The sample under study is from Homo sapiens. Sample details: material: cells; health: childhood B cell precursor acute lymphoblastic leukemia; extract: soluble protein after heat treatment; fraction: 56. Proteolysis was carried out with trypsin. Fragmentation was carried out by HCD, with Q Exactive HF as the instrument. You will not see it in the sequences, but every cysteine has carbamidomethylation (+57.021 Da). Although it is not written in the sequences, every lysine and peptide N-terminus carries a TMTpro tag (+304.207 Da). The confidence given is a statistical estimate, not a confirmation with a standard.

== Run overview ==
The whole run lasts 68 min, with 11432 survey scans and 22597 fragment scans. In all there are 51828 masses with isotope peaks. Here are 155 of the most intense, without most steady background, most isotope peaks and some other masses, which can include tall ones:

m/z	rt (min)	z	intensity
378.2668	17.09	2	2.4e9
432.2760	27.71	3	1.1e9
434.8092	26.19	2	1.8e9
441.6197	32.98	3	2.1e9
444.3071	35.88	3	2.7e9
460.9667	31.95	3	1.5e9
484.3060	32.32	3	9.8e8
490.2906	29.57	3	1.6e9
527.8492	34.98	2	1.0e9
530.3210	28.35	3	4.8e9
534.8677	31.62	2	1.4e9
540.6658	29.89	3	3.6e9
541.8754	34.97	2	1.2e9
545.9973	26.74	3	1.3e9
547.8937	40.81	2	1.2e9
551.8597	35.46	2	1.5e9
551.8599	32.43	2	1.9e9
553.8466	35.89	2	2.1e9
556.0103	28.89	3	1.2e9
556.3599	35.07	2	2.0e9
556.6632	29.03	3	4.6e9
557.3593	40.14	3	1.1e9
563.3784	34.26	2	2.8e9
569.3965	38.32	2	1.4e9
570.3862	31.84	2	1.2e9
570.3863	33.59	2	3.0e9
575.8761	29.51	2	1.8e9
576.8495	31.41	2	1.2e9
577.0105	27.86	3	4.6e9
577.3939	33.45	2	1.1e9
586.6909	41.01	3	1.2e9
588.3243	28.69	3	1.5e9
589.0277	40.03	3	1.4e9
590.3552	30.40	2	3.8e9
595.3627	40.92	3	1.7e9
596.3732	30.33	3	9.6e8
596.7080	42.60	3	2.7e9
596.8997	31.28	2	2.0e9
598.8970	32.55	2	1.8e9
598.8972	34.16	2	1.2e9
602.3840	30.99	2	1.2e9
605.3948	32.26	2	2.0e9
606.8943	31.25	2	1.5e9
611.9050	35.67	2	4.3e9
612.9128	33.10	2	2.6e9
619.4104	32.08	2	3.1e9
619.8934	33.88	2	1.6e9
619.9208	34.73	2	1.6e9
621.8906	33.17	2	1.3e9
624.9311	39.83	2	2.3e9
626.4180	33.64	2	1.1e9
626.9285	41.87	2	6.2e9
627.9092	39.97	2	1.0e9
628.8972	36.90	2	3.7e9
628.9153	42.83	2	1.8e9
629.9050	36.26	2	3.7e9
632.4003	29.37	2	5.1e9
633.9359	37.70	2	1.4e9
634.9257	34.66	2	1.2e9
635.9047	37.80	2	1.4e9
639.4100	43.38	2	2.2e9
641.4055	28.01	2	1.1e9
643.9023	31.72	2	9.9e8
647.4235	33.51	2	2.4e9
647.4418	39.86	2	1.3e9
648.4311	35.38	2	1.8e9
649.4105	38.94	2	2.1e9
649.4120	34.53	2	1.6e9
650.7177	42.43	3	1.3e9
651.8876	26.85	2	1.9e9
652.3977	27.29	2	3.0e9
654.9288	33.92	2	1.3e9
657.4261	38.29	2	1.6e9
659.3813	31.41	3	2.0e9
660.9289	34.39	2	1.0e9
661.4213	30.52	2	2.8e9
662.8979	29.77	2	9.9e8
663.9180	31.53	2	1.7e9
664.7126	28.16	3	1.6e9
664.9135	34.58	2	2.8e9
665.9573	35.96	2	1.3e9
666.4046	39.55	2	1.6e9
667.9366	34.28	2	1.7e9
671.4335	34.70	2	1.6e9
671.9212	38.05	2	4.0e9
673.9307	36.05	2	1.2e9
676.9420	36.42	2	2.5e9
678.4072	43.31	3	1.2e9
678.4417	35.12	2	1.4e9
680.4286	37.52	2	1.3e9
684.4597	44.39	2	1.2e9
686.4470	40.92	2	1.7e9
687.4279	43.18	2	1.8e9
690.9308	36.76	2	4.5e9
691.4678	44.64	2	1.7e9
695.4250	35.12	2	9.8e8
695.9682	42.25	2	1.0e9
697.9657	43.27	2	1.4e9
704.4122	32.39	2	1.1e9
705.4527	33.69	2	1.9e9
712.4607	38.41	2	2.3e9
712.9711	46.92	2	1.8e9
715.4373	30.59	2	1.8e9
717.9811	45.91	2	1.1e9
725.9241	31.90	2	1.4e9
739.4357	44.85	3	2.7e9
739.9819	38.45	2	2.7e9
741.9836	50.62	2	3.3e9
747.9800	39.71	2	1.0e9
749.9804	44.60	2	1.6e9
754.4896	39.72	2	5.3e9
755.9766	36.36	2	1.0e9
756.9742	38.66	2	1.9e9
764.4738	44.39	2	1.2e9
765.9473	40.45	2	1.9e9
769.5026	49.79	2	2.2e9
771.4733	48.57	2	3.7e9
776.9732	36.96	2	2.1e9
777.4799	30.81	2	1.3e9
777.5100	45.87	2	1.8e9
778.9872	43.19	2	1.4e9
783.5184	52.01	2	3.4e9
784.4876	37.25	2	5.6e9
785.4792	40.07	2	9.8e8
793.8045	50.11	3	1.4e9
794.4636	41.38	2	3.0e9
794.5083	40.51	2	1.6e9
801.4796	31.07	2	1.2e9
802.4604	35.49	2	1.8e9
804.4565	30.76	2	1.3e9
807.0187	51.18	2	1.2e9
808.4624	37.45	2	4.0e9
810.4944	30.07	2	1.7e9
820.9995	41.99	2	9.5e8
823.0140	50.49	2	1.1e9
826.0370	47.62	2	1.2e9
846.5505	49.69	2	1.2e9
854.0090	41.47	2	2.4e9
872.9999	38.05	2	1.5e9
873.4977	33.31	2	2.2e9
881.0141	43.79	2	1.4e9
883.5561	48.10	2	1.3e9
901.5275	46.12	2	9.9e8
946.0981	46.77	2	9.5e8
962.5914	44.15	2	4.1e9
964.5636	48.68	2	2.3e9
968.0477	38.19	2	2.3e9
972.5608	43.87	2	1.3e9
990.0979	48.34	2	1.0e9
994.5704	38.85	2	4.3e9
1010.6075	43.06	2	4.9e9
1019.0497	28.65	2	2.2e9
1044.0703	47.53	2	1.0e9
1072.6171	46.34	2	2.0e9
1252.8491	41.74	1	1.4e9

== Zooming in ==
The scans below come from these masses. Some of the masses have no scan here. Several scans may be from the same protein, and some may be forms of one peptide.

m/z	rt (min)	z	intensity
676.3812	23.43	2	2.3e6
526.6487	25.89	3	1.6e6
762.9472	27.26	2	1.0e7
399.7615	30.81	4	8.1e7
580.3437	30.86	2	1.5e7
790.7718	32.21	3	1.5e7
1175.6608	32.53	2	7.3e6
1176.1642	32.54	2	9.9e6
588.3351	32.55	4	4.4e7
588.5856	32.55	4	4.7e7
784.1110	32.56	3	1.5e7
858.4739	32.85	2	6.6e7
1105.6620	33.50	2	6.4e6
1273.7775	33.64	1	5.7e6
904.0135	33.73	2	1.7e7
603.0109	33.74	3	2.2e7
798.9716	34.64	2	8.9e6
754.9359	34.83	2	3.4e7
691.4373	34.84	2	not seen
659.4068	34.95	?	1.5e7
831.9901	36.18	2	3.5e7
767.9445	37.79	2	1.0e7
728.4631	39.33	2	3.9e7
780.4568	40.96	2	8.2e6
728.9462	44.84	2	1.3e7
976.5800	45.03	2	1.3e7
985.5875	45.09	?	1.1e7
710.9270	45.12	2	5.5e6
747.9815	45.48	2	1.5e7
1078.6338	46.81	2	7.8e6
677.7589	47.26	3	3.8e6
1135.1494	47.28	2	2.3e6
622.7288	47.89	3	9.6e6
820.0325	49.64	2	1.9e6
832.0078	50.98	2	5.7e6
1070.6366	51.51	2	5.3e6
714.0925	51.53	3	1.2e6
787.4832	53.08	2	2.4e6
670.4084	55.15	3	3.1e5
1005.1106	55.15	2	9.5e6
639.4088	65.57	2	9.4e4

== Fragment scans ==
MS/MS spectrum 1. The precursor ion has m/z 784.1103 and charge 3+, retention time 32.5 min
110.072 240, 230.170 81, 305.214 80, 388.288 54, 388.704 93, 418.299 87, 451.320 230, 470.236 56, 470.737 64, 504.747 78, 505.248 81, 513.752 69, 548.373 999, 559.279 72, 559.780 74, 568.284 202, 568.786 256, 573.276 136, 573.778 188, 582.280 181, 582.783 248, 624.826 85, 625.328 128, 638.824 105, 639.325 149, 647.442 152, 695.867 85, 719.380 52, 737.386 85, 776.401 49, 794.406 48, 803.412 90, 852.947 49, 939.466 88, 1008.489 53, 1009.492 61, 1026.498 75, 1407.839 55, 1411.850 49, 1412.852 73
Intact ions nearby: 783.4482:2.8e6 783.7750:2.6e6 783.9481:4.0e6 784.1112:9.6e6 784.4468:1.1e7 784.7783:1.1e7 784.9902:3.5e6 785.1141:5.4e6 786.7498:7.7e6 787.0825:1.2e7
Match: YGGHGYSHILTNVVPK
Reliability: very strong
From: N-acetyltaurine hydrolase (PTER, Q96BW5)
Identified fragments: 110.072 imm(H); 305.214 tag ion; 388.704 b5++; 451.320 y1; 470.236 b6++; 470.737 b6++ 13C; 504.747 b7-H2O++; 505.248 b7-H2O++ 13C; 513.752 b7++; 548.373 y2; 573.276 b8-H2O++; 573.778 b8-H2O++ 13C; 582.280 b8++; 582.783 b8++ 13C; 638.824 b9++; 639.325 b9++ 13C; 647.442 y3; 719.380 b4; 776.401 b5; 939.466 b6; 1008.489 b7-H2O; 1009.492 b7-H2O 13C; 1026.498 b7; 1411.850 y10; 1412.852 y10 13C

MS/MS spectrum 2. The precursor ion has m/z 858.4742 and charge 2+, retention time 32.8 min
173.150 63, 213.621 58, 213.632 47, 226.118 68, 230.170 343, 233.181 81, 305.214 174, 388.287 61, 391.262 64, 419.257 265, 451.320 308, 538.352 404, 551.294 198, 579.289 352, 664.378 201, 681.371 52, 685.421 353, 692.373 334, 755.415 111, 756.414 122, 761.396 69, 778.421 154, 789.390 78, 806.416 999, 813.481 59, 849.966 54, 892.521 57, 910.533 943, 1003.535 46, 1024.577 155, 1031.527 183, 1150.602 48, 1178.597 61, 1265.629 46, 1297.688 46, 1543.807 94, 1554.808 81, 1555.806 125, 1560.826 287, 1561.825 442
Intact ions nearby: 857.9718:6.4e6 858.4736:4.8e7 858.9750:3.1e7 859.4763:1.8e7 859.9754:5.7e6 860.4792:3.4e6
Match: NCLNPQFSK
Reliability: very strong
From: Copine-3 (CPNE3, O75131)
Identified fragments: 226.118 internal PQ; 305.214 tag ion; 391.262 a1; 419.257 b1; 451.320 y1; 538.352 y2; 551.294 a2; 579.289 b2; 664.378 a3; 685.421 y3; 692.373 b3; 778.421 a4; 789.390 b4-NH3; 806.416 b4; 813.481 y4; 849.966 parent-NH3++; 892.521 y5-H2O; 910.533 y5; 1003.535 a6; 1024.577 y6; 1031.527 b6; 1150.602 a7; 1178.597 b7; 1265.629 b8; 1297.688 y8

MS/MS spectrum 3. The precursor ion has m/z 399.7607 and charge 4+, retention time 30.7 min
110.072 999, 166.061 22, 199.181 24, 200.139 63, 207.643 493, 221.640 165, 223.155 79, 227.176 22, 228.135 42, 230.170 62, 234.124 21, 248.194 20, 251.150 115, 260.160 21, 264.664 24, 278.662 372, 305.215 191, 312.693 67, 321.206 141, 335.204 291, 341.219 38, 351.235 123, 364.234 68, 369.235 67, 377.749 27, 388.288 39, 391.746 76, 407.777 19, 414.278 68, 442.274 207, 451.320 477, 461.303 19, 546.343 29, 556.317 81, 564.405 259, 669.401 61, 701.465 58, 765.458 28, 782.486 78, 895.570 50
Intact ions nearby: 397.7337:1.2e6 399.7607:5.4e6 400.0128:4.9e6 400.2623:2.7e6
Match: HNLLLHLK
Reliability: very strong
From: Endoribonuclease LACTB2 (LACTB2, Q53H82)
Identified fragments: 110.072 imm(H); 199.181 internal LL-CO; 200.139 internal NL-CO; 221.640 b1++; 223.155 internal LH-CO; 227.176 internal LL; 228.135 internal NL; 251.150 internal LH; 278.662 b2++; 305.215 tag ion; 335.204 b3++; 341.219 internal NLL; 351.235 y3++; 364.234 internal LLH; 391.746 b4++; 407.777 y4++; 414.278 a1; 442.274 b1; 451.320 y1; 556.317 b2; 564.405 y2; 669.401 b3; 701.465 y3; 765.458 b4-NH3; 782.486 b4; 895.570 b5

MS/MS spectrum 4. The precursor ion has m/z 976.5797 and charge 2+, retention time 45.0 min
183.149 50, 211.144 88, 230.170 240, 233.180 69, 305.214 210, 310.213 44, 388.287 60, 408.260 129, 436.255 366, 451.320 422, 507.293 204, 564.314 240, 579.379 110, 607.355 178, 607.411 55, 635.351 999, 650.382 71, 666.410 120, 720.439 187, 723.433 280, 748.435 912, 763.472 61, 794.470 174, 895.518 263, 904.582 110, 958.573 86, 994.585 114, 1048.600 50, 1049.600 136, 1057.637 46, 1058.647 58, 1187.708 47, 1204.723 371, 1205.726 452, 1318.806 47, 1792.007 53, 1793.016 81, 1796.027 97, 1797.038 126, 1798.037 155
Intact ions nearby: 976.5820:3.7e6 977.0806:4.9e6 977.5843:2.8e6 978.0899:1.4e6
Match: MAGAIPLVTAGSQK
Reliability: very strong
From: Quinone oxidoreductase PIG3 (TP53I3, Q53FA7)
Identified fragments: 183.149 internal IP-CO; 211.144 internal IP; 305.214 tag ion; 310.213 internal PLV; 408.260 a1; 436.255 b1; 451.320 y1; 507.293 b2; 564.314 b3; 579.379 y2; 607.355 a4; 635.351 b4; 666.410 y3; 720.439 a5; 723.433 y4; 748.435 b5; 794.470 y5; 895.518 y6; 958.573 b7; 994.585 y7; 1057.637 b8; 1058.647 b8 13C; 1204.723 y9; 1205.726 y9 13C

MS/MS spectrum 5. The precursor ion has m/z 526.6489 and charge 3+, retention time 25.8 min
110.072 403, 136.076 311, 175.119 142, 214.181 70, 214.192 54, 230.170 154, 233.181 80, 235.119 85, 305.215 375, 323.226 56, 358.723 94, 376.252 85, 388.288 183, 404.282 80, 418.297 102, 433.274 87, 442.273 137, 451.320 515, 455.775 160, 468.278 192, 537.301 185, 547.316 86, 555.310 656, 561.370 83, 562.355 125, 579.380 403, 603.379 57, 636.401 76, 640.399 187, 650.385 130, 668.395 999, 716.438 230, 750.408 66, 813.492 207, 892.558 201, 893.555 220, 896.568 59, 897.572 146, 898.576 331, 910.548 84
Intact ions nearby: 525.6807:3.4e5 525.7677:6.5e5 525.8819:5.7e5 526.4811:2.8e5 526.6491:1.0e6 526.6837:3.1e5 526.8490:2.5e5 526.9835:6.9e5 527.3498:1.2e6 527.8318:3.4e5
Match: YSLPPHQK
Reliability: very strong
From: Dihydrolipoyllysine-residue acetyltransferase component of pyruvate dehydrogenase complex, mitochondrial (DLAT, P10515)
Identified fragments: 110.072 imm(H); 136.076 imm(Y); 235.119 internal PH; 305.215 tag ion; 358.723 y3++; 451.320 y1; 455.775 y5++; 468.278 b1; 537.301 b2-H2O; 547.316 y7-NH3++; 555.310 b2; 561.370 y2-H2O; 562.355 y2-NH3; 579.380 y2; 640.399 a3; 650.385 b3-H2O; 668.395 b3; 716.438 y3; 813.492 y4; 910.548 y5

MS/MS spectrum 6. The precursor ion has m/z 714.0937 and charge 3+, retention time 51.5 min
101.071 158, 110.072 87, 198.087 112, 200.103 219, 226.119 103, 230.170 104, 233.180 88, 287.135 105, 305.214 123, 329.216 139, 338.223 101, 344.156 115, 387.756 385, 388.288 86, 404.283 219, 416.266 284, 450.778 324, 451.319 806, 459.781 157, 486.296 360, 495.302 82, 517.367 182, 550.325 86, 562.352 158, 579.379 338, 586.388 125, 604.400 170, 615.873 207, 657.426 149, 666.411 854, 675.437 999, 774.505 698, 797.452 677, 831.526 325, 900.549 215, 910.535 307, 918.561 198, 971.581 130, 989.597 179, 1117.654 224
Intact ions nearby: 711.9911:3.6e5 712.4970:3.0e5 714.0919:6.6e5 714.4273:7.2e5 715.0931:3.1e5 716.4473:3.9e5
Match: VLSAVGSAQLLMSQK
Reliability: very strong
From: Disks large-associated protein 4 (DLGAP4, Q9Y2H0)
Identified fragments: 101.071 imm(Q); 200.103 internal AQ; 287.135 internal SAQ; 305.214 tag ion; 344.156 internal GSAQ; 404.283 b1; 451.319 y1; 517.367 b2; 562.352 y2-NH3; 579.379 y2; 586.388 b3-H2O; 604.400 b3; 657.426 b4-H2O; 666.411 y3; 675.437 b4; 774.505 b5; 797.452 y4; 831.526 b6; 900.549 b7-H2O; 910.535 y5; 918.561 b7; 971.581 b8-H2O; 989.597 b8; 1117.654 b9

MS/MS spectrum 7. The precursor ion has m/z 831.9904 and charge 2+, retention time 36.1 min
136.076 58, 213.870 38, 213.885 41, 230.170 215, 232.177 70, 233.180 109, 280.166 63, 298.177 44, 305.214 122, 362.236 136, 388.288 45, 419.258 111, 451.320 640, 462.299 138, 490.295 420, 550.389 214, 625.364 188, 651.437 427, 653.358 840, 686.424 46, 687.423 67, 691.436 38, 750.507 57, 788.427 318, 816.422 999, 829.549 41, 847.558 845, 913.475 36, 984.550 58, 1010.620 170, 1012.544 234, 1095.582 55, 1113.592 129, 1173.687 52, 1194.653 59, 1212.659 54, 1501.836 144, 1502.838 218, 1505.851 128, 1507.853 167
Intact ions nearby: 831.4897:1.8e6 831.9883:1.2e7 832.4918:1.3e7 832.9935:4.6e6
Match: GGAYYPVTVK
Reliability: very strong
From: Methylcrotonoyl-CoA carboxylase beta chain, mitochondrial (MCCC2, Q9HCC0)
Identified fragments: 136.076 imm(Y); 280.166 internal PVT-H2O; 298.177 internal PVT; 305.214 tag ion; 362.236 b1; 419.258 b2; 451.320 y1; 462.299 a3; 490.295 b3; 550.389 y2; 625.364 a4; 651.437 y3; 653.358 b4; 750.507 y4; 788.427 a5; 816.422 b5; 829.549 y5-H2O; 847.558 y5; 913.475 b6; 984.550 a7; 1010.620 y6; 1012.544 b7; 1095.582 b8-H2O; 1113.592 b8; 1173.687 y7; 1194.653 b9-H2O; 1212.659 b9

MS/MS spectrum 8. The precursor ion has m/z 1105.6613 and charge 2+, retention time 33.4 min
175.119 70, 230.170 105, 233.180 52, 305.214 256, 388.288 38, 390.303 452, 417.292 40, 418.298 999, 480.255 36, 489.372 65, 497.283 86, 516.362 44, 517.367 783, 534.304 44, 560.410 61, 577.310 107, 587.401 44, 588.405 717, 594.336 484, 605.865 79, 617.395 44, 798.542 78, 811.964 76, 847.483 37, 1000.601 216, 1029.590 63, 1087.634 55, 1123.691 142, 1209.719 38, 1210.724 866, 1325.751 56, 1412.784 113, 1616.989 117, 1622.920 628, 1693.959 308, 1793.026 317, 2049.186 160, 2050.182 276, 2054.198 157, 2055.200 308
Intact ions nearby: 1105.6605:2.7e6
Match: IVAPISDSPKPPPQR
Reliability: very strong
From: 6-phosphogluconolactonase (PGLS, O95336)
Identified fragments: 175.119 y1; 305.214 tag ion; 390.303 a1; 418.298 b1; 480.255 y4-NH3; 489.372 a2; 497.283 y4; 517.367 b2; 560.410 a3; 577.310 y5-NH3; 588.405 b3; 594.336 y5; 605.865 y8++; 617.395 internal SPK; 798.542 b5; 811.964 y12++; 847.483 y13++; 1000.601 b7; 1087.634 b8; 1123.691 y7; 1210.724 y8; 1325.751 y9; 1412.784 y10; 1616.989 b10; 1622.920 y12; 1693.959 y13; 1793.026 y14

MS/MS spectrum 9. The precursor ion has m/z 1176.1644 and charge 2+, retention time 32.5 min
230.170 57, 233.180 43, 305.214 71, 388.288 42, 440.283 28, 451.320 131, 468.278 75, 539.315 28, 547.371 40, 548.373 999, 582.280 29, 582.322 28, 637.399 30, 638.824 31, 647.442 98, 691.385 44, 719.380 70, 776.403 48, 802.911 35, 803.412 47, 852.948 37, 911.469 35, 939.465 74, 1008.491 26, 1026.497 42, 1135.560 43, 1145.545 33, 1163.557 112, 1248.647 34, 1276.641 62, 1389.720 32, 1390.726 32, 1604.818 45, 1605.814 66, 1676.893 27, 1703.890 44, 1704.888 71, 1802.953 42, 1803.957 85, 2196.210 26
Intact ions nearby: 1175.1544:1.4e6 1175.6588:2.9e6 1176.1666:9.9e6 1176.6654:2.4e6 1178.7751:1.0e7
Match: YGGHGYSHILTNVVPK selected as M+1
Reliability: very strong
From: N-acetyltaurine hydrolase (PTER, Q96BW5)
Identified fragments: 305.214 tag ion; 440.283 a1; 451.320 y1; 468.278 b1; 548.373 y2; 582.280 b8++; 582.322 b3; 638.824 b9++; 647.442 y3; 691.385 a4; 719.380 b4; 776.403 b5; 802.911 b12++; 803.412 b12++ 13C; 911.469 a6; 939.465 b6; 1008.491 b7-H2O; 1026.497 b7; 1135.560 a8; 1145.545 b8-H2O; 1163.557 b8; 1248.647 a9; 1276.641 b9; 1389.720 b10; 1390.726 b10 13C; 1604.818 b12; 1605.814 b12 13C; 1703.890 b13; 1704.888 b13 13C; 1802.953 b14; 1803.957 b14 13C

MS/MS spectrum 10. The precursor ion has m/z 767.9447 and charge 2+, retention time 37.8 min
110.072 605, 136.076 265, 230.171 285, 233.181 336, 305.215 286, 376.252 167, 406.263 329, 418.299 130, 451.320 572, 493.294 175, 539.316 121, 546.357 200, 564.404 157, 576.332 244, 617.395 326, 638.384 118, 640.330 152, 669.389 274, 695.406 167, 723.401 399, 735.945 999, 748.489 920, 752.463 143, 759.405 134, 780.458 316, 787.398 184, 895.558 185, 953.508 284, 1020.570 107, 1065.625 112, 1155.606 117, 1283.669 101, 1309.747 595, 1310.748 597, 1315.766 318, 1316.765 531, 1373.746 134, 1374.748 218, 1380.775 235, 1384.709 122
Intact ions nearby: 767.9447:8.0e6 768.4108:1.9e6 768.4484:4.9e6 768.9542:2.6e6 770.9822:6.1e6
Match: TSM[Oxidation]FPSLK
Reliability: very strong
From: Tubulin-specific chaperone E (TBCE, Q15813)
Identified fragments: 305.215 tag ion; 406.263 b1; 451.320 y1; 493.294 b2; 564.404 y2; 576.332 b3-CH4SO; 640.330 b3; 723.401 b4-CH4SO; 735.945 parent-CH4SO++; 748.489 y4; 759.405 a4; 787.398 b4; 895.558 y5; 1020.570 b7-CH4SO; 1065.625 y7-CH4SO

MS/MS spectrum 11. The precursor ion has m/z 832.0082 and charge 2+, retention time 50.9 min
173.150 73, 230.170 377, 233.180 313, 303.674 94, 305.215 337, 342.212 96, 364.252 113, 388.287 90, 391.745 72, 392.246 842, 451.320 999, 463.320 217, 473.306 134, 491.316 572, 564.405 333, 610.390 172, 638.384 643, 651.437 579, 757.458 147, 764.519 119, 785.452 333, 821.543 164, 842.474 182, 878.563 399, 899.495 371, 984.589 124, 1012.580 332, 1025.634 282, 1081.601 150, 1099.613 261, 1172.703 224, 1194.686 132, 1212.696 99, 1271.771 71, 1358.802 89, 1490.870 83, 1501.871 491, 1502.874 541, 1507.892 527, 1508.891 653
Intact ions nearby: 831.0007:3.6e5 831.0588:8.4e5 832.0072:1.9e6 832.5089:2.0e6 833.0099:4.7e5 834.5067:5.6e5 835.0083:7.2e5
Match: SVFFGGLSIK
Reliability: very strong
From: ATP-dependent RNA helicase DDX39A (DDX39A, O00148)
Identified fragments: 305.215 tag ion; 364.252 a1; 392.246 b1; 451.320 y1; 463.320 a2; 473.306 b2-H2O; 491.316 b2; 564.405 y2; 610.390 a3; 638.384 b3; 651.437 y3; 757.458 a4; 764.519 y4; 785.452 b4; 821.543 y5; 842.474 b5; 878.563 y6; 899.495 b6; 984.589 a7; 1012.580 b7; 1025.634 y7; 1081.601 b8-H2O; 1099.613 b8; 1172.703 y8; 1194.686 b9-H2O; 1212.696 b9; 1271.771 y9

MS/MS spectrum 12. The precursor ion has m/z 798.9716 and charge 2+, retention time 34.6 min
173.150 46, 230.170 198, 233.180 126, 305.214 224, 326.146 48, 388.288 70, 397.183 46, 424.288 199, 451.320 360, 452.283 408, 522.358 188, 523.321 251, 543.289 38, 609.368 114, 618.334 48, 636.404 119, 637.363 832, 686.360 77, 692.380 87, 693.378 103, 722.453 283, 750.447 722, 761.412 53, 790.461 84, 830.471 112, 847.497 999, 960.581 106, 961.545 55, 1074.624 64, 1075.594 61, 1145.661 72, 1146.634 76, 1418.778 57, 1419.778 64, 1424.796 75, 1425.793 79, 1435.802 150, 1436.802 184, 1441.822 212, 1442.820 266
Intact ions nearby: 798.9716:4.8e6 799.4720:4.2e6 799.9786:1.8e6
Match: FANLPNNAK
Reliability: very strong
From: Tether containing UBX domain for GLUT4 (ASPSCR1, Q9BZE9)
Identified fragments: 305.214 tag ion; 326.146 internal PNN; 397.183 internal PNNA; 424.288 a1; 451.320 y1; 452.283 b1; 522.358 y2; 523.321 b2; 609.368 a3; 636.404 y3; 637.363 b3; 722.453 a4; 750.447 b4; 790.461 parent-NH3++; 830.471 b5-NH3; 847.497 b5; 960.581 y6; 961.545 b6; 1074.624 y7; 1075.594 b7; 1145.661 y8; 1146.634 b8

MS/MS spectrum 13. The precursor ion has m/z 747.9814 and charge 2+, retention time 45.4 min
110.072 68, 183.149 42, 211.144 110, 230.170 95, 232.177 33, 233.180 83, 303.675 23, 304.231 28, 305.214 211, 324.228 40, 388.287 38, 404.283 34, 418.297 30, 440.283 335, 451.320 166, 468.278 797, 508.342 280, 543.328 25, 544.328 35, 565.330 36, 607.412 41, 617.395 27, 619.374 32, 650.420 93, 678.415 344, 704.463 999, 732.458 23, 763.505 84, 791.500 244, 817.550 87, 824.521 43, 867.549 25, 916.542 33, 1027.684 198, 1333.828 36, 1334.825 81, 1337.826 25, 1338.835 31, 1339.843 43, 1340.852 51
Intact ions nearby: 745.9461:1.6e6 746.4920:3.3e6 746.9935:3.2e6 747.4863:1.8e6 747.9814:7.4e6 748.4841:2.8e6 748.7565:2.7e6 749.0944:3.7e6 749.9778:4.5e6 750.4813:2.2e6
Match: YPLIPVGK
Reliability: very strong
From: Catalase (CAT, P04040)
Identified fragments: 183.149 internal PL-CO; 211.144 internal PL; 305.214 tag ion; 324.228 internal PLI; 440.283 a1; 451.320 y1; 468.278 b1; 508.342 y2; 565.330 b2; 607.412 y3; 650.420 a3; 678.415 b3; 704.463 y4; 763.505 a4; 791.500 b4; 817.550 y5; 1027.684 y7

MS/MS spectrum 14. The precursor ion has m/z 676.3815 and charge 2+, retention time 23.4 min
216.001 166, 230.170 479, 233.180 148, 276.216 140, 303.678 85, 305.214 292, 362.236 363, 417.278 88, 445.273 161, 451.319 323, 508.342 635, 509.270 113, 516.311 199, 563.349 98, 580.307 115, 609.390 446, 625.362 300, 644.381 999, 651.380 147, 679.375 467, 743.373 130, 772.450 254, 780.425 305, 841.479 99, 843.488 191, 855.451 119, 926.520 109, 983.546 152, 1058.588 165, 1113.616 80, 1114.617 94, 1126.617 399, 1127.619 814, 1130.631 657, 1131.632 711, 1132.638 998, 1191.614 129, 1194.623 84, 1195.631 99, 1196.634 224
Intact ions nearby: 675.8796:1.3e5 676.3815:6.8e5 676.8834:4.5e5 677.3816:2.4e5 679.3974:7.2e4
Match: unidentified

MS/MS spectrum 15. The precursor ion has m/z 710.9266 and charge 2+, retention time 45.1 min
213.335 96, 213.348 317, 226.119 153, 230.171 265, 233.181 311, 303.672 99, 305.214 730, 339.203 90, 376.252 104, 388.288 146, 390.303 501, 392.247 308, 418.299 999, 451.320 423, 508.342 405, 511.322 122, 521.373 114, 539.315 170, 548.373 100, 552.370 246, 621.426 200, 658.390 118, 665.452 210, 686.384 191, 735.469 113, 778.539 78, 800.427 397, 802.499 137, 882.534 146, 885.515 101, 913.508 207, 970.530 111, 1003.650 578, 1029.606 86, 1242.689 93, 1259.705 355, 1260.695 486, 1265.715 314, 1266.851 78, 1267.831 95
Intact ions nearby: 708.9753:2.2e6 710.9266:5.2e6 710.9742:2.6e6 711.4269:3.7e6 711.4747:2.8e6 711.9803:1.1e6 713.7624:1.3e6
Match: SFFNLGK
Reliability: very strong
From: Rho GTPase-activating protein 32 (ARHGAP32, A7KAX9)
Identified fragments: 305.214 tag ion; 392.247 b1; 451.320 y1; 508.342 y2; 511.322 a2; 539.315 b2; 621.426 y3; 658.390 a3; 686.384 b3; 735.469 y4; 800.427 b4; 882.534 y5; 885.515 a5; 913.508 b5; 970.530 b6; 1029.606 y6

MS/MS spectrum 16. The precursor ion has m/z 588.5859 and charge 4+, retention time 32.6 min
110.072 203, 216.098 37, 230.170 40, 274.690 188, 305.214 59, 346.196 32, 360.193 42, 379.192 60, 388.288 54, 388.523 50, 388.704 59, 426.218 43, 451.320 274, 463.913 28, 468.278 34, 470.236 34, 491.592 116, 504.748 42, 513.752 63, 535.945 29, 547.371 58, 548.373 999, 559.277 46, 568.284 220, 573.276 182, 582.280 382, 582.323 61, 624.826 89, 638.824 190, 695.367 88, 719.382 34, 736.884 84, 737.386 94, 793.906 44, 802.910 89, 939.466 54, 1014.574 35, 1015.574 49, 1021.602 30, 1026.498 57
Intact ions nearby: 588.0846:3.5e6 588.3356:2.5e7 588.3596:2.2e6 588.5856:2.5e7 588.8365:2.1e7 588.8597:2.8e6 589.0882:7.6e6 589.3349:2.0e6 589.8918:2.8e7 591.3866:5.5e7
Match: YGGHGYSHILTNVVPK selected as M+1
Reliability: very strong
From: N-acetyltaurine hydrolase (PTER, Q96BW5)
Identified fragments: 110.072 imm(H); 216.098 internal TN; 274.690 y2++; 305.214 tag ion; 360.193 b4++; 388.523 b8+++; 388.704 b5++; 426.218 b9+++; 451.320 y1; 463.913 b10+++; 468.278 b1; 470.236 b6++; 504.748 b7-H2O++; 513.752 b7++; 548.373 y2; 573.276 b8-H2O++; 582.280 b8++; 582.323 b3; 638.824 b9++; 695.367 b10++; 719.382 b4; 736.884 b11-H2O++; 737.386 b11-H2O++ 13C; 793.906 b12-H2O++; 802.910 b12++; 939.466 b6; 1026.498 b7

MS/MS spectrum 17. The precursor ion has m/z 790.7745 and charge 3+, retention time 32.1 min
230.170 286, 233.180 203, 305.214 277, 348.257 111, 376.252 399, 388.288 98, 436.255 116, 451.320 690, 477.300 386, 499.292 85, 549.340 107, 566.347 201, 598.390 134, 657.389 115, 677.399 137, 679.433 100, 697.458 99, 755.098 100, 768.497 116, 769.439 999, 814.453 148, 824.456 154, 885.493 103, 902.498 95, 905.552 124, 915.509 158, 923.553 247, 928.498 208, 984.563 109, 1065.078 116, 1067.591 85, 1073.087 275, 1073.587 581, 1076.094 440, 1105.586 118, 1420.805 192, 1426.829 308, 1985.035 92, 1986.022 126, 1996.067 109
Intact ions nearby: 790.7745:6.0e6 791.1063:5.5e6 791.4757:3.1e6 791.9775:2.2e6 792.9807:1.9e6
Match: ATPM[Oxidation]PSRPSTTPFIDK
Reliability: strong
From: Microtubule-associated protein 4 (MAP4, P27816)
Identified fragments: 305.214 tag ion; 348.257 a1; 376.252 b1; 451.320 y1; 477.300 b2; 566.347 y2; 657.389 b4-CH4SO; 679.433 y3; 769.439 parent-CH4SO+++; 923.553 y5

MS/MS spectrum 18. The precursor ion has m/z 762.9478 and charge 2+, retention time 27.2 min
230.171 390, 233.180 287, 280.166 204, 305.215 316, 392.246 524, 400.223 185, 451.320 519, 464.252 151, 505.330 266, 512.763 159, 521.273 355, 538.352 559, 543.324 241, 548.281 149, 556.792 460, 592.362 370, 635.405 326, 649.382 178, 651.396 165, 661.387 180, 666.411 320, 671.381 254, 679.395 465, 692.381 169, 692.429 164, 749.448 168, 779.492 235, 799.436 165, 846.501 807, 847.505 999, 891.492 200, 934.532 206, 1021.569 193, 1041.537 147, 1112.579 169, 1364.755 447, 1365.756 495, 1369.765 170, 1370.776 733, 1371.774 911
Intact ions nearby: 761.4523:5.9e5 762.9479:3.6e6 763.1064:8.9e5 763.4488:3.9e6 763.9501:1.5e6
Match: SLSSPGGPSK
Reliability: very strong
From: Tether containing UBX domain for GLUT4 (ASPSCR1, Q9BZE9)
Identified fragments: 305.215 tag ion; 392.246 b1; 451.320 y1; 505.330 b2; 538.352 y2; 592.362 b3; 635.405 y3; 651.396 a4; 661.387 b4-H2O; 679.395 b4; 692.429 y4; 749.448 y5; 846.501 y6

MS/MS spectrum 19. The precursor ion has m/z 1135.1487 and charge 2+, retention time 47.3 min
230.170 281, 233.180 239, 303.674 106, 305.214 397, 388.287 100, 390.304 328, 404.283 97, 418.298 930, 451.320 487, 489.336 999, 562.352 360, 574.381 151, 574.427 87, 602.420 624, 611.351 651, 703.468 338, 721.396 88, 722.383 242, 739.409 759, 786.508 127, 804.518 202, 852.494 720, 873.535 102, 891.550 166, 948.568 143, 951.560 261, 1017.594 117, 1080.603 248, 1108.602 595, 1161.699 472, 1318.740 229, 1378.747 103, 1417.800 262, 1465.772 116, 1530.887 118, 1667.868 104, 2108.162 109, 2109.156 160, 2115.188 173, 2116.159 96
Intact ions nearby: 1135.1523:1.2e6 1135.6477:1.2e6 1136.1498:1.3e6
Match: LALTTSGCPLVIQCK
Reliability: very strong
From: Phosphatidylinositol-3,5-bisphosphate 3-phosphatase MTMR6 (MTMR6, Q9Y217)
Identified fragments: 305.214 tag ion; 390.304 a1; 418.298 b1; 451.320 y1; 489.336 b2; 574.427 a3; 602.420 b3; 611.351 y2; 703.468 b4; 721.396 y3-H2O; 722.383 y3-NH3; 739.409 y3; 786.508 b5-H2O; 804.518 b5; 852.494 y4; 873.535 b6-H2O; 891.550 b6; 948.568 b7; 951.560 y5; 1080.603 a8; 1108.602 b8; 1161.699 y7; 1318.740 b10; 1378.747 y9; 1417.800 b11; 1465.772 y10; 1530.887 b12; 1667.868 y12

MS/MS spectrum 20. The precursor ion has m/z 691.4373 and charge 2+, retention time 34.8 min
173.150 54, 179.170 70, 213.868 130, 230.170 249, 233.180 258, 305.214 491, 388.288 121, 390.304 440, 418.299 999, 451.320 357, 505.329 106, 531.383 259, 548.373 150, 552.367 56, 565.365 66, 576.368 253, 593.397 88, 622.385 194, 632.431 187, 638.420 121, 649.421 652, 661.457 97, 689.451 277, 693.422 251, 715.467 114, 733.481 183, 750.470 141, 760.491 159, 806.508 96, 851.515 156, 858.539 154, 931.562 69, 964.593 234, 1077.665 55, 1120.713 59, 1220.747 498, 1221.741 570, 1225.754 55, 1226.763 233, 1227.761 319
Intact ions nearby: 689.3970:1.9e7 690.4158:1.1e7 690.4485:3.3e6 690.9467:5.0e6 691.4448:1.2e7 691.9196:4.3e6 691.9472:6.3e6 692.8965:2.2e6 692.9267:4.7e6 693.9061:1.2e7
Match: LSAIAGNK
Reliability: very strong
From: Rho GTPase-activating protein 32 (ARHGAP32, A7KAX9)
Identified fragments: 305.214 tag ion; 390.304 a1; 418.299 b1; 451.320 y1; 505.329 b2; 548.373 a3; 565.365 y2; 576.368 b3; 622.385 y3; 661.457 a4; 689.451 b4; 693.422 y4; 760.491 b5; 806.508 y5; 931.562 b7

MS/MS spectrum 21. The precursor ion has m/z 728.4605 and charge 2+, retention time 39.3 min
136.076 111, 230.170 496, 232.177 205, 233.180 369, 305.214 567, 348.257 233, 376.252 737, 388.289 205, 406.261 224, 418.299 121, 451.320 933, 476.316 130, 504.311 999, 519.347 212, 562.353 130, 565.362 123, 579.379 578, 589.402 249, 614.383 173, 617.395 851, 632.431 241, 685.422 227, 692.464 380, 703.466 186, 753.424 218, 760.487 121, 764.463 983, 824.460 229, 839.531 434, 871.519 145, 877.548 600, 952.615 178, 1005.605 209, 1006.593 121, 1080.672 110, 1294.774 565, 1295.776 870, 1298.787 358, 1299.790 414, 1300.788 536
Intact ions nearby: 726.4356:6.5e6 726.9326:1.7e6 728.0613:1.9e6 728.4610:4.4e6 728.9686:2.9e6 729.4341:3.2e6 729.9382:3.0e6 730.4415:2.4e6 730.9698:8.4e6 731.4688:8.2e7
Match: AQIFIQK
Reliability: moderate
Alternative assignments: AQLFIQK (very weak)
The sequence fits with Ile and with Leu.
From: Catalase (CAT, P04040)
Identified fragments, taking the likeliest candidate: 305.214 tag ion; 348.257 a1; 376.252 b1; 451.320 y1; 476.316 a2; 504.311 b2; 562.353 y2-NH3; 579.379 y2; 589.402 a3; 617.395 b3; 692.464 y3; 764.463 b4; 839.531 y4; 877.548 b5; 952.615 y5; 1005.605 b6; 1080.672 y6

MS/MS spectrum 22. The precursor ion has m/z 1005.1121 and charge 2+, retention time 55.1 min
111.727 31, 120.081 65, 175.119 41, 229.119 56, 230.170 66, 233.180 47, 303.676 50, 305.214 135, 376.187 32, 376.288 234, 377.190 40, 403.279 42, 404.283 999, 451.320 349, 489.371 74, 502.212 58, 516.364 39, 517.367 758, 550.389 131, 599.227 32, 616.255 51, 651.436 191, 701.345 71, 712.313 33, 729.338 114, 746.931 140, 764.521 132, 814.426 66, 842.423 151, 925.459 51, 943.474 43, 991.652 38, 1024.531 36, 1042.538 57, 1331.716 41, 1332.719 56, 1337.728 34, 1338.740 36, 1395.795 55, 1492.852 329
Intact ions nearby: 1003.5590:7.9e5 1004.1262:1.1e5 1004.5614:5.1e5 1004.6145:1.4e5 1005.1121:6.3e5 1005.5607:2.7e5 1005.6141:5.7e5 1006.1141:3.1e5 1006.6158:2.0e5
Match: VIPPFCNLLTVK
Reliability: very strong
From: Importin subunit alpha-3 (KPNA4, O00629)
Identified fragments: 120.081 imm(F); 305.214 tag ion; 376.288 a1; 404.283 b1; 451.320 y1; 489.371 a2; 502.212 internal PPFC; 517.367 b2; 550.389 y2; 616.255 internal PPFCN; 651.436 y3; 729.338 internal PPFCNL; 746.931 y10++; 764.521 y4; 991.652 y6; 1395.795 y9; 1492.852 y10

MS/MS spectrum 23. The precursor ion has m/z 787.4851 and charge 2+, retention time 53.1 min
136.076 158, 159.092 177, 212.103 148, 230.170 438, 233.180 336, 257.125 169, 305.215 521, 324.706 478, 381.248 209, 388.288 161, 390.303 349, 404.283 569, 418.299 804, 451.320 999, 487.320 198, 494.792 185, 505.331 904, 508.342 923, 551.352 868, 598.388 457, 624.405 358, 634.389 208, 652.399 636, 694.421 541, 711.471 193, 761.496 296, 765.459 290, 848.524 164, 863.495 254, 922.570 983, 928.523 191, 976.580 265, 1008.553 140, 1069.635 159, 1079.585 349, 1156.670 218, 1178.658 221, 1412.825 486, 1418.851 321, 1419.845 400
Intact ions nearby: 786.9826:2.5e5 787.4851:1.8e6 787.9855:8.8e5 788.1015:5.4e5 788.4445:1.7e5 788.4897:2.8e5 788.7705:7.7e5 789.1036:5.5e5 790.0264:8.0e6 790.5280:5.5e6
Match: LSFPNLFK
Reliability: very strong
From: AP-5 complex subunit zeta-1 (AP5Z1, O43299)
Identified fragments: 212.103 internal PN; 305.215 tag ion; 390.303 a1; 418.299 b1; 451.320 y1; 487.320 b2-H2O; 505.331 b2; 598.388 y2; 624.405 a3; 634.389 b3-H2O; 652.399 b3; 711.471 y3; 863.495 b5; 922.570 y5; 976.580 b6; 1069.635 y6; 1156.670 y7

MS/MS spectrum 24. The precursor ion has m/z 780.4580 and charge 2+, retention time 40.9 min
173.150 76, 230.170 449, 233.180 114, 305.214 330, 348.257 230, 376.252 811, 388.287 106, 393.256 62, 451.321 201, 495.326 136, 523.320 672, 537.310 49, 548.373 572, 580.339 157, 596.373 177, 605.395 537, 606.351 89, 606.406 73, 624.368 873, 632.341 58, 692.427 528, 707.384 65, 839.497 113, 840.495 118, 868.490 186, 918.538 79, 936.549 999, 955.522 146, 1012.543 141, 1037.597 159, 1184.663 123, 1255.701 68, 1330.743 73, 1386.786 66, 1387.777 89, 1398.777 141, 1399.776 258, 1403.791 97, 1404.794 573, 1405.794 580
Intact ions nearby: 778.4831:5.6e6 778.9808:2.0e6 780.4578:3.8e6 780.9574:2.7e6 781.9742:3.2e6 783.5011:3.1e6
Match: AFTPFSGPK
Reliability: very strong
From: Xaa-Pro dipeptidase (PEPD, P12955)
Identified fragments: 305.214 tag ion; 348.257 a1; 376.252 b1; 451.321 y1; 495.326 a2; 523.320 b2; 548.373 y2; 596.373 a3; 605.395 y3; 624.368 b3; 692.427 y4; 839.497 y5; 840.495 a5; 868.490 b5; 918.538 y6-H2O; 936.549 y6; 955.522 b6; 1012.543 b7; 1037.597 y7; 1184.663 y8

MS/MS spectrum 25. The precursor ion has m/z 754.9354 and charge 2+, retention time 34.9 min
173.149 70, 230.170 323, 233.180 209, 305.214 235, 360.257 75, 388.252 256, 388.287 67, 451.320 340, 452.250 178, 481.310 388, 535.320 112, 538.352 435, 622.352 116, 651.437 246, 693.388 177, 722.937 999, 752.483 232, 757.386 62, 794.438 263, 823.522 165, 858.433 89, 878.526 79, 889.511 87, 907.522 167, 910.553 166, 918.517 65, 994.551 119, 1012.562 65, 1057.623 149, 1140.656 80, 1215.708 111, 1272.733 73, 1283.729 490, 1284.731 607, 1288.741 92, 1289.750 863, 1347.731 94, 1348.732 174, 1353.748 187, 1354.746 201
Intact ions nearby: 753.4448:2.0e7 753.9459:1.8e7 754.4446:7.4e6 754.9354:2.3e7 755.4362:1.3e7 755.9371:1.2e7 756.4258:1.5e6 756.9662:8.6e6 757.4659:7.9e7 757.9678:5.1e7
Match: M[Oxidation]FSATLSK
Reliability: very strong
From: ATP-dependent RNA helicase DDX39A (DDX39A, O00148) (or a close relative)
Identified fragments: 305.214 tag ion; 451.320 y1; 452.250 b1; 535.320 b2-CH4SO; 538.352 y2; 622.352 b3-CH4SO; 651.437 y3; 693.388 b4-CH4SO; 722.937 parent-CH4SO++; 752.483 y4; 757.386 b4; 794.438 b5-CH4SO; 823.522 y5; 858.433 b5; 907.522 b6-CH4SO; 910.553 y6; 994.551 b7-CH4SO; 1057.623 y7

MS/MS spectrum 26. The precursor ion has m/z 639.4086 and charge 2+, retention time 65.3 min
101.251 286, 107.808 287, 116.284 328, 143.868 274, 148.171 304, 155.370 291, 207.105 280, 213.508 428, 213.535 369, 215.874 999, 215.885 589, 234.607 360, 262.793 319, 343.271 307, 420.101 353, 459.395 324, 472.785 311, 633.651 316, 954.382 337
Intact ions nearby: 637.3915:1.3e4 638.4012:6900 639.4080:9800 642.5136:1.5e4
Match: unassigned

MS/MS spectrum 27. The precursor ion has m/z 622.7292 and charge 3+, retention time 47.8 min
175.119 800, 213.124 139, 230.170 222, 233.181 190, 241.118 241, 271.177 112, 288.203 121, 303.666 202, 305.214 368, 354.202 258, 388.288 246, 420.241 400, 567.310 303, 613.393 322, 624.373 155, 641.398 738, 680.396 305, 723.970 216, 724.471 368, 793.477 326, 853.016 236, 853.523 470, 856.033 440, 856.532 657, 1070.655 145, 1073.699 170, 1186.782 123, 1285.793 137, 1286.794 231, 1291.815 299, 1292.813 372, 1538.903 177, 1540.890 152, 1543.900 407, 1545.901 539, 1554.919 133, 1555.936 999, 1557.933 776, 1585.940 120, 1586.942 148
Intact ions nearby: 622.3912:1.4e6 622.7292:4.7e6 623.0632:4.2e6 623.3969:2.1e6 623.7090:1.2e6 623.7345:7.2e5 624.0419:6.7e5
Match: DFLLKPE[Methyl]LLR
Reliability: strong
From: ATP-dependent RNA helicase DDX39A (DDX39A, O00148) (or a close relative)
Identified fragments: 175.119 y1; 271.177 y2-NH3; 288.203 y2; 305.214 tag ion; 354.202 internal PE[Methyl]L; 420.241 b1; 567.310 b2; 613.393 b5++; 624.373 y5-NH3; 641.398 y5; 680.396 b3; 723.970 y9++; 724.471 y9++ 13C; 793.477 b4; 1073.699 y6; 1186.782 y7

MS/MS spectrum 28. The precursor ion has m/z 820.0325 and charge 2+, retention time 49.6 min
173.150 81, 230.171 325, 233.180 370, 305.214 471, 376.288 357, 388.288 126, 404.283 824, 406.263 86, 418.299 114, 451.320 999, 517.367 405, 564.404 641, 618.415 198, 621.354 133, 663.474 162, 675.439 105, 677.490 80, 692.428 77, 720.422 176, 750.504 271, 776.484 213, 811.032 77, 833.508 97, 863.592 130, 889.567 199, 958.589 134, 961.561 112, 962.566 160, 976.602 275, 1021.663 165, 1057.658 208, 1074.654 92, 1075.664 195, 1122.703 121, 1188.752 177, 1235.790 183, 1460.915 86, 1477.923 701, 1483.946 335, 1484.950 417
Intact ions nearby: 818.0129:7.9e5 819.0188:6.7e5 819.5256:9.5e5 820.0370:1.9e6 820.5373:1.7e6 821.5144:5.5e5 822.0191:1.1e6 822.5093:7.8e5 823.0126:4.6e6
Match: VLTGTLSVLK
Reliability: strong
From: Tubulin-specific chaperone E (TBCE, Q15813)
Identified fragments: 305.214 tag ion; 376.288 a1; 404.283 b1; 451.320 y1; 517.367 b2; 564.404 y2; 618.415 b3; 663.474 y3; 675.439 b4; 750.504 y4; 776.484 b5; 811.032 parent-H2O++; 863.592 y5; 889.567 b6; 958.589 b7-H2O; 976.602 b7; 1021.663 y7; 1057.658 b8-H2O; 1075.664 b8; 1122.703 y8; 1188.752 b9; 1235.790 y9

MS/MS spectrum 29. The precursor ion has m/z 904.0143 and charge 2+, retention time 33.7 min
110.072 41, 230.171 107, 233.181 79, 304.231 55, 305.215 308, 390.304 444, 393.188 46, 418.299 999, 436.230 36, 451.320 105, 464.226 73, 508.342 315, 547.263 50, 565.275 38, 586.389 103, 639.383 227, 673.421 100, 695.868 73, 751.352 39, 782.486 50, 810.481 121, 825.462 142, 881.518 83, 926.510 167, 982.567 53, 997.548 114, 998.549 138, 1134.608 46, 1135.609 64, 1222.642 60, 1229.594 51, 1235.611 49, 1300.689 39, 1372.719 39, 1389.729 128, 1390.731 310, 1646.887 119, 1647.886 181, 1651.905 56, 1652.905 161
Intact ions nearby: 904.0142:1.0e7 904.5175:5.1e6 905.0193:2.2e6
Match: LPASHATWMGK
Reliability: very strong
From: Xaa-Pro dipeptidase (PEPD, P12955)
Identified fragments: 110.072 imm(H); 305.215 tag ion; 390.304 a1; 393.188 internal PASH; 418.299 b1; 451.320 y1; 464.226 internal PASHA; 508.342 y2; 565.275 internal PASHAT; 586.389 b3; 639.383 y3; 673.421 b4; 782.486 a5; 810.481 b5; 825.462 y4; 881.518 b6; 926.510 y5; 982.567 b7; 997.548 y6; 998.549 y6 13C; 1134.608 y7; 1135.609 y7 13C; 1389.729 y10

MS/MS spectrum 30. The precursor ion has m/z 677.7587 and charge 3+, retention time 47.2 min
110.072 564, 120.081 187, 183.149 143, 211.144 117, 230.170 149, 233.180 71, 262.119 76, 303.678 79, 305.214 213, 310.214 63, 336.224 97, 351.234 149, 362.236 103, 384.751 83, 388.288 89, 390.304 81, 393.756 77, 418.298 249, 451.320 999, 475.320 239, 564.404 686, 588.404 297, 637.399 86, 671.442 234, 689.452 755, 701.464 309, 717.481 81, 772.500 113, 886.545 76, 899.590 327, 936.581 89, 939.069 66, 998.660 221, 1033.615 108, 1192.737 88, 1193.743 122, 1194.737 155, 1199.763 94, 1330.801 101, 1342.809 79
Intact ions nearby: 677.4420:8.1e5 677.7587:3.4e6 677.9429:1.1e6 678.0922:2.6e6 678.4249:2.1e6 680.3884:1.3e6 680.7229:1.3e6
Match: GLITPIVFNAHIK
Reliability: very strong
From: Dihydrolipoyllysine-residue acetyltransferase component of pyruvate dehydrogenase complex, mitochondrial (DLAT, P10515)
Identified fragments: 110.072 imm(H); 120.081 imm(F); 183.149 internal PI-CO; 211.144 internal PI; 262.119 internal FN; 305.214 tag ion; 310.214 internal PIV; 351.234 y3++; 362.236 b1; 451.320 y1; 475.320 b2; 564.404 y2; 588.404 b3; 671.442 b4-H2O; 689.452 b4; 701.464 y3; 772.500 y4; 886.545 y5; 899.590 b6; 998.660 b7; 1033.615 y6; 1330.801 b10; 1342.809 y9

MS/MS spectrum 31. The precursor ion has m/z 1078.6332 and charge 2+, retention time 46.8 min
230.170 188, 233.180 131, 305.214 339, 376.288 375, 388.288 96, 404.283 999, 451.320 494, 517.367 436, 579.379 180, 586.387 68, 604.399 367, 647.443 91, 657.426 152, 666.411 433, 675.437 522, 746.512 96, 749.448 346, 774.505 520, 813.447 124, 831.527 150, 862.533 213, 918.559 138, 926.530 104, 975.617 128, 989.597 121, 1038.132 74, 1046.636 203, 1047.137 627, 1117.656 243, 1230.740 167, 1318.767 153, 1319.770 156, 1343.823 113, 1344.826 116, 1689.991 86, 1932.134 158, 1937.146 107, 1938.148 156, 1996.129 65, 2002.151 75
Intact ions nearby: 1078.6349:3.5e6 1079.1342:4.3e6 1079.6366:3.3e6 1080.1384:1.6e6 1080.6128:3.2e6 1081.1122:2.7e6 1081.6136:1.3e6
Against scan 6, the neutral mass is about 15.99 Da heavier. The peaks in common include that scan's b5, b6, b7, b8, b9, y1, y2 and y3. Shifted by that mass: scan 6's y4 to 813.447, y5 to 926.530.
Match: VLSAVGSAQLLM[Oxidation]SQK
Reliability: very strong
From: Disks large-associated protein 4 (DLGAP4, Q9Y2H0)
Identified fragments: 305.214 tag ion; 376.288 a1; 404.283 b1; 451.320 y1; 517.367 b2; 579.379 y2; 586.387 b3-H2O; 604.399 b3; 647.443 a4; 657.426 b4-H2O; 666.411 y3; 675.437 b4; 746.512 a5; 749.448 y4-CH4SO; 774.505 b5; 813.447 y4; 831.527 b6; 862.533 y5-CH4SO; 918.559 b7; 926.530 y5; 975.617 y6-CH4SO; 989.597 b8; 1046.636 parent-CH4SO++; 1117.656 b9; 1230.740 b10; 1318.767 y10-CH4SO; 1319.770 y10-CH4SO 13C; 1343.823 b11; 1344.826 b11 13C

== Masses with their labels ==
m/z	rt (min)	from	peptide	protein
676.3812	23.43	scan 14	unknown	-
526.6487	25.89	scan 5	YSLPPHQK	DLAT
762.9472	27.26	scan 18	SLSSPGGPSK	ASPSCR1
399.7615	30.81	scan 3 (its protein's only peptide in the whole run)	HNLLLHLK	LACTB2 (rests on one peptide)
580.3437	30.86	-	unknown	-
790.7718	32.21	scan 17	ATPM[Oxidation]PSRPSTTPFIDK	MAP4
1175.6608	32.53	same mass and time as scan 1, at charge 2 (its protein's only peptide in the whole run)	YGGHGYSHILTNVVPK	PTER (rests on one peptide)
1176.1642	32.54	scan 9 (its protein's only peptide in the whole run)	YGGHGYSHILTNVVPK selected as M+1	PTER (rests on one peptide)
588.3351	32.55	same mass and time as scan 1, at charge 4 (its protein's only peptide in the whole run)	YGGHGYSHILTNVVPK	PTER (rests on one peptide)
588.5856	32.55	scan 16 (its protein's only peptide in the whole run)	YGGHGYSHILTNVVPK selected as M+1	PTER (rests on one peptide)
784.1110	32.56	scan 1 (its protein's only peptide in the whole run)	YGGHGYSHILTNVVPK	PTER (rests on one peptide)
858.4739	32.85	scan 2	NCLNPQFSK	CPNE3
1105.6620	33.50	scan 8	IVAPISDSPKPPPQR	PGLS
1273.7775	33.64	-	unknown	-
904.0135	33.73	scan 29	LPASHATWMGK	PEPD
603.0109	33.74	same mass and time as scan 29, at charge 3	LPASHATWMGK	PEPD
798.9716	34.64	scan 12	FANLPNNAK	ASPSCR1
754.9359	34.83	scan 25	M[Oxidation]FSATLSK	DDX39A (or a close relative)
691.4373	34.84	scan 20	LSAIAGNK	ARHGAP32
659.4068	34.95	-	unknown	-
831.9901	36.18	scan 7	GGAYYPVTVK	MCCC2
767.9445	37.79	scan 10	TSM[Oxidation]FPSLK	TBCE
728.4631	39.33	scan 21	AQIFIQK (I or L uncertain)	CAT
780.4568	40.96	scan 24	AFTPFSGPK	PEPD
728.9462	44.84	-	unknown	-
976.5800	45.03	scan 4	MAGAIPLVTAGSQK	TP53I3
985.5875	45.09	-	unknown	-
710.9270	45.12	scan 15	SFFNLGK	ARHGAP32
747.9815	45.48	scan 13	YPLIPVGK	CAT
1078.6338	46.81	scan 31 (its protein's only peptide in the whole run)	VLSAVGSAQLLM[Oxidation]SQK	DLGAP4 (rests on one peptide)
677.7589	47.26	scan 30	GLITPIVFNAHIK	DLAT
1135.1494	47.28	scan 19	LALTTSGCPLVIQCK	MTMR6
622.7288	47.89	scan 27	DFLLKPE[Methyl]LLR	DDX39A (or a close relative)
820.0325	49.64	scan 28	VLTGTLSVLK	TBCE
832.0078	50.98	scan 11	SVFFGGLSIK	DDX39A
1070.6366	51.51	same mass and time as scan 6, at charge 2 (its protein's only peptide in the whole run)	VLSAVGSAQLLMSQK	DLGAP4 (rests on one peptide)
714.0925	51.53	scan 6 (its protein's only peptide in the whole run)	VLSAVGSAQLLMSQK	DLGAP4 (rests on one peptide)
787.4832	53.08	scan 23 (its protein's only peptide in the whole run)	LSFPNLFK	AP5Z1 (rests on one peptide)
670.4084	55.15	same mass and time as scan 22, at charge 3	VIPPFCNLLTVK	KPNA4
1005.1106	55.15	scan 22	VIPPFCNLLTVK	KPNA4
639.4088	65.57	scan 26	unknown	-

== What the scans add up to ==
- Scans 5 and 30: 2 peptides of Dihydrolipoyllysine-residue acetyltransferase component of pyruvate dehydrogenase complex, mitochondrial (DLAT, P10515). These scans cover residues 86-93 and 520-532 of its 647 residues.
- Scans 10 and 28: 2 peptides of Tubulin-specific chaperone E (TBCE, Q15813). These scans cover residues 198-207 and 303-310 of its 527 residues.
- Scans 11, 25 and 27: 3 peptides of ATP-dependent RNA helicase DDX39A (DDX39A, O00148). These scans cover residues 48-57, 145-154 and 225-232 of its 427 residues. 2 of the peptides could also come from a close relative.
- Scans 12 and 18: 2 peptides of Tether containing UBX domain for GLUT4 (ASPSCR1, Q9BZE9). These scans cover residues 67-75 and 272-281 of its 553 residues.
- Scans 13 and 21: 2 peptides of Catalase (CAT, P04040). These scans cover residues 308-315 and 470-476 of its 527 residues.
- Scans 15 and 20: 2 peptides of Rho GTPase-activating protein 32 (ARHGAP32, A7KAX9). These scans cover residues 222-229 and 662-668 of its 2087 residues.
- Scans 24 and 29: 2 peptides of Xaa-Pro dipeptidase (PEPD, P12955). These scans cover residues 100-110 and 485-493 of its 493 residues.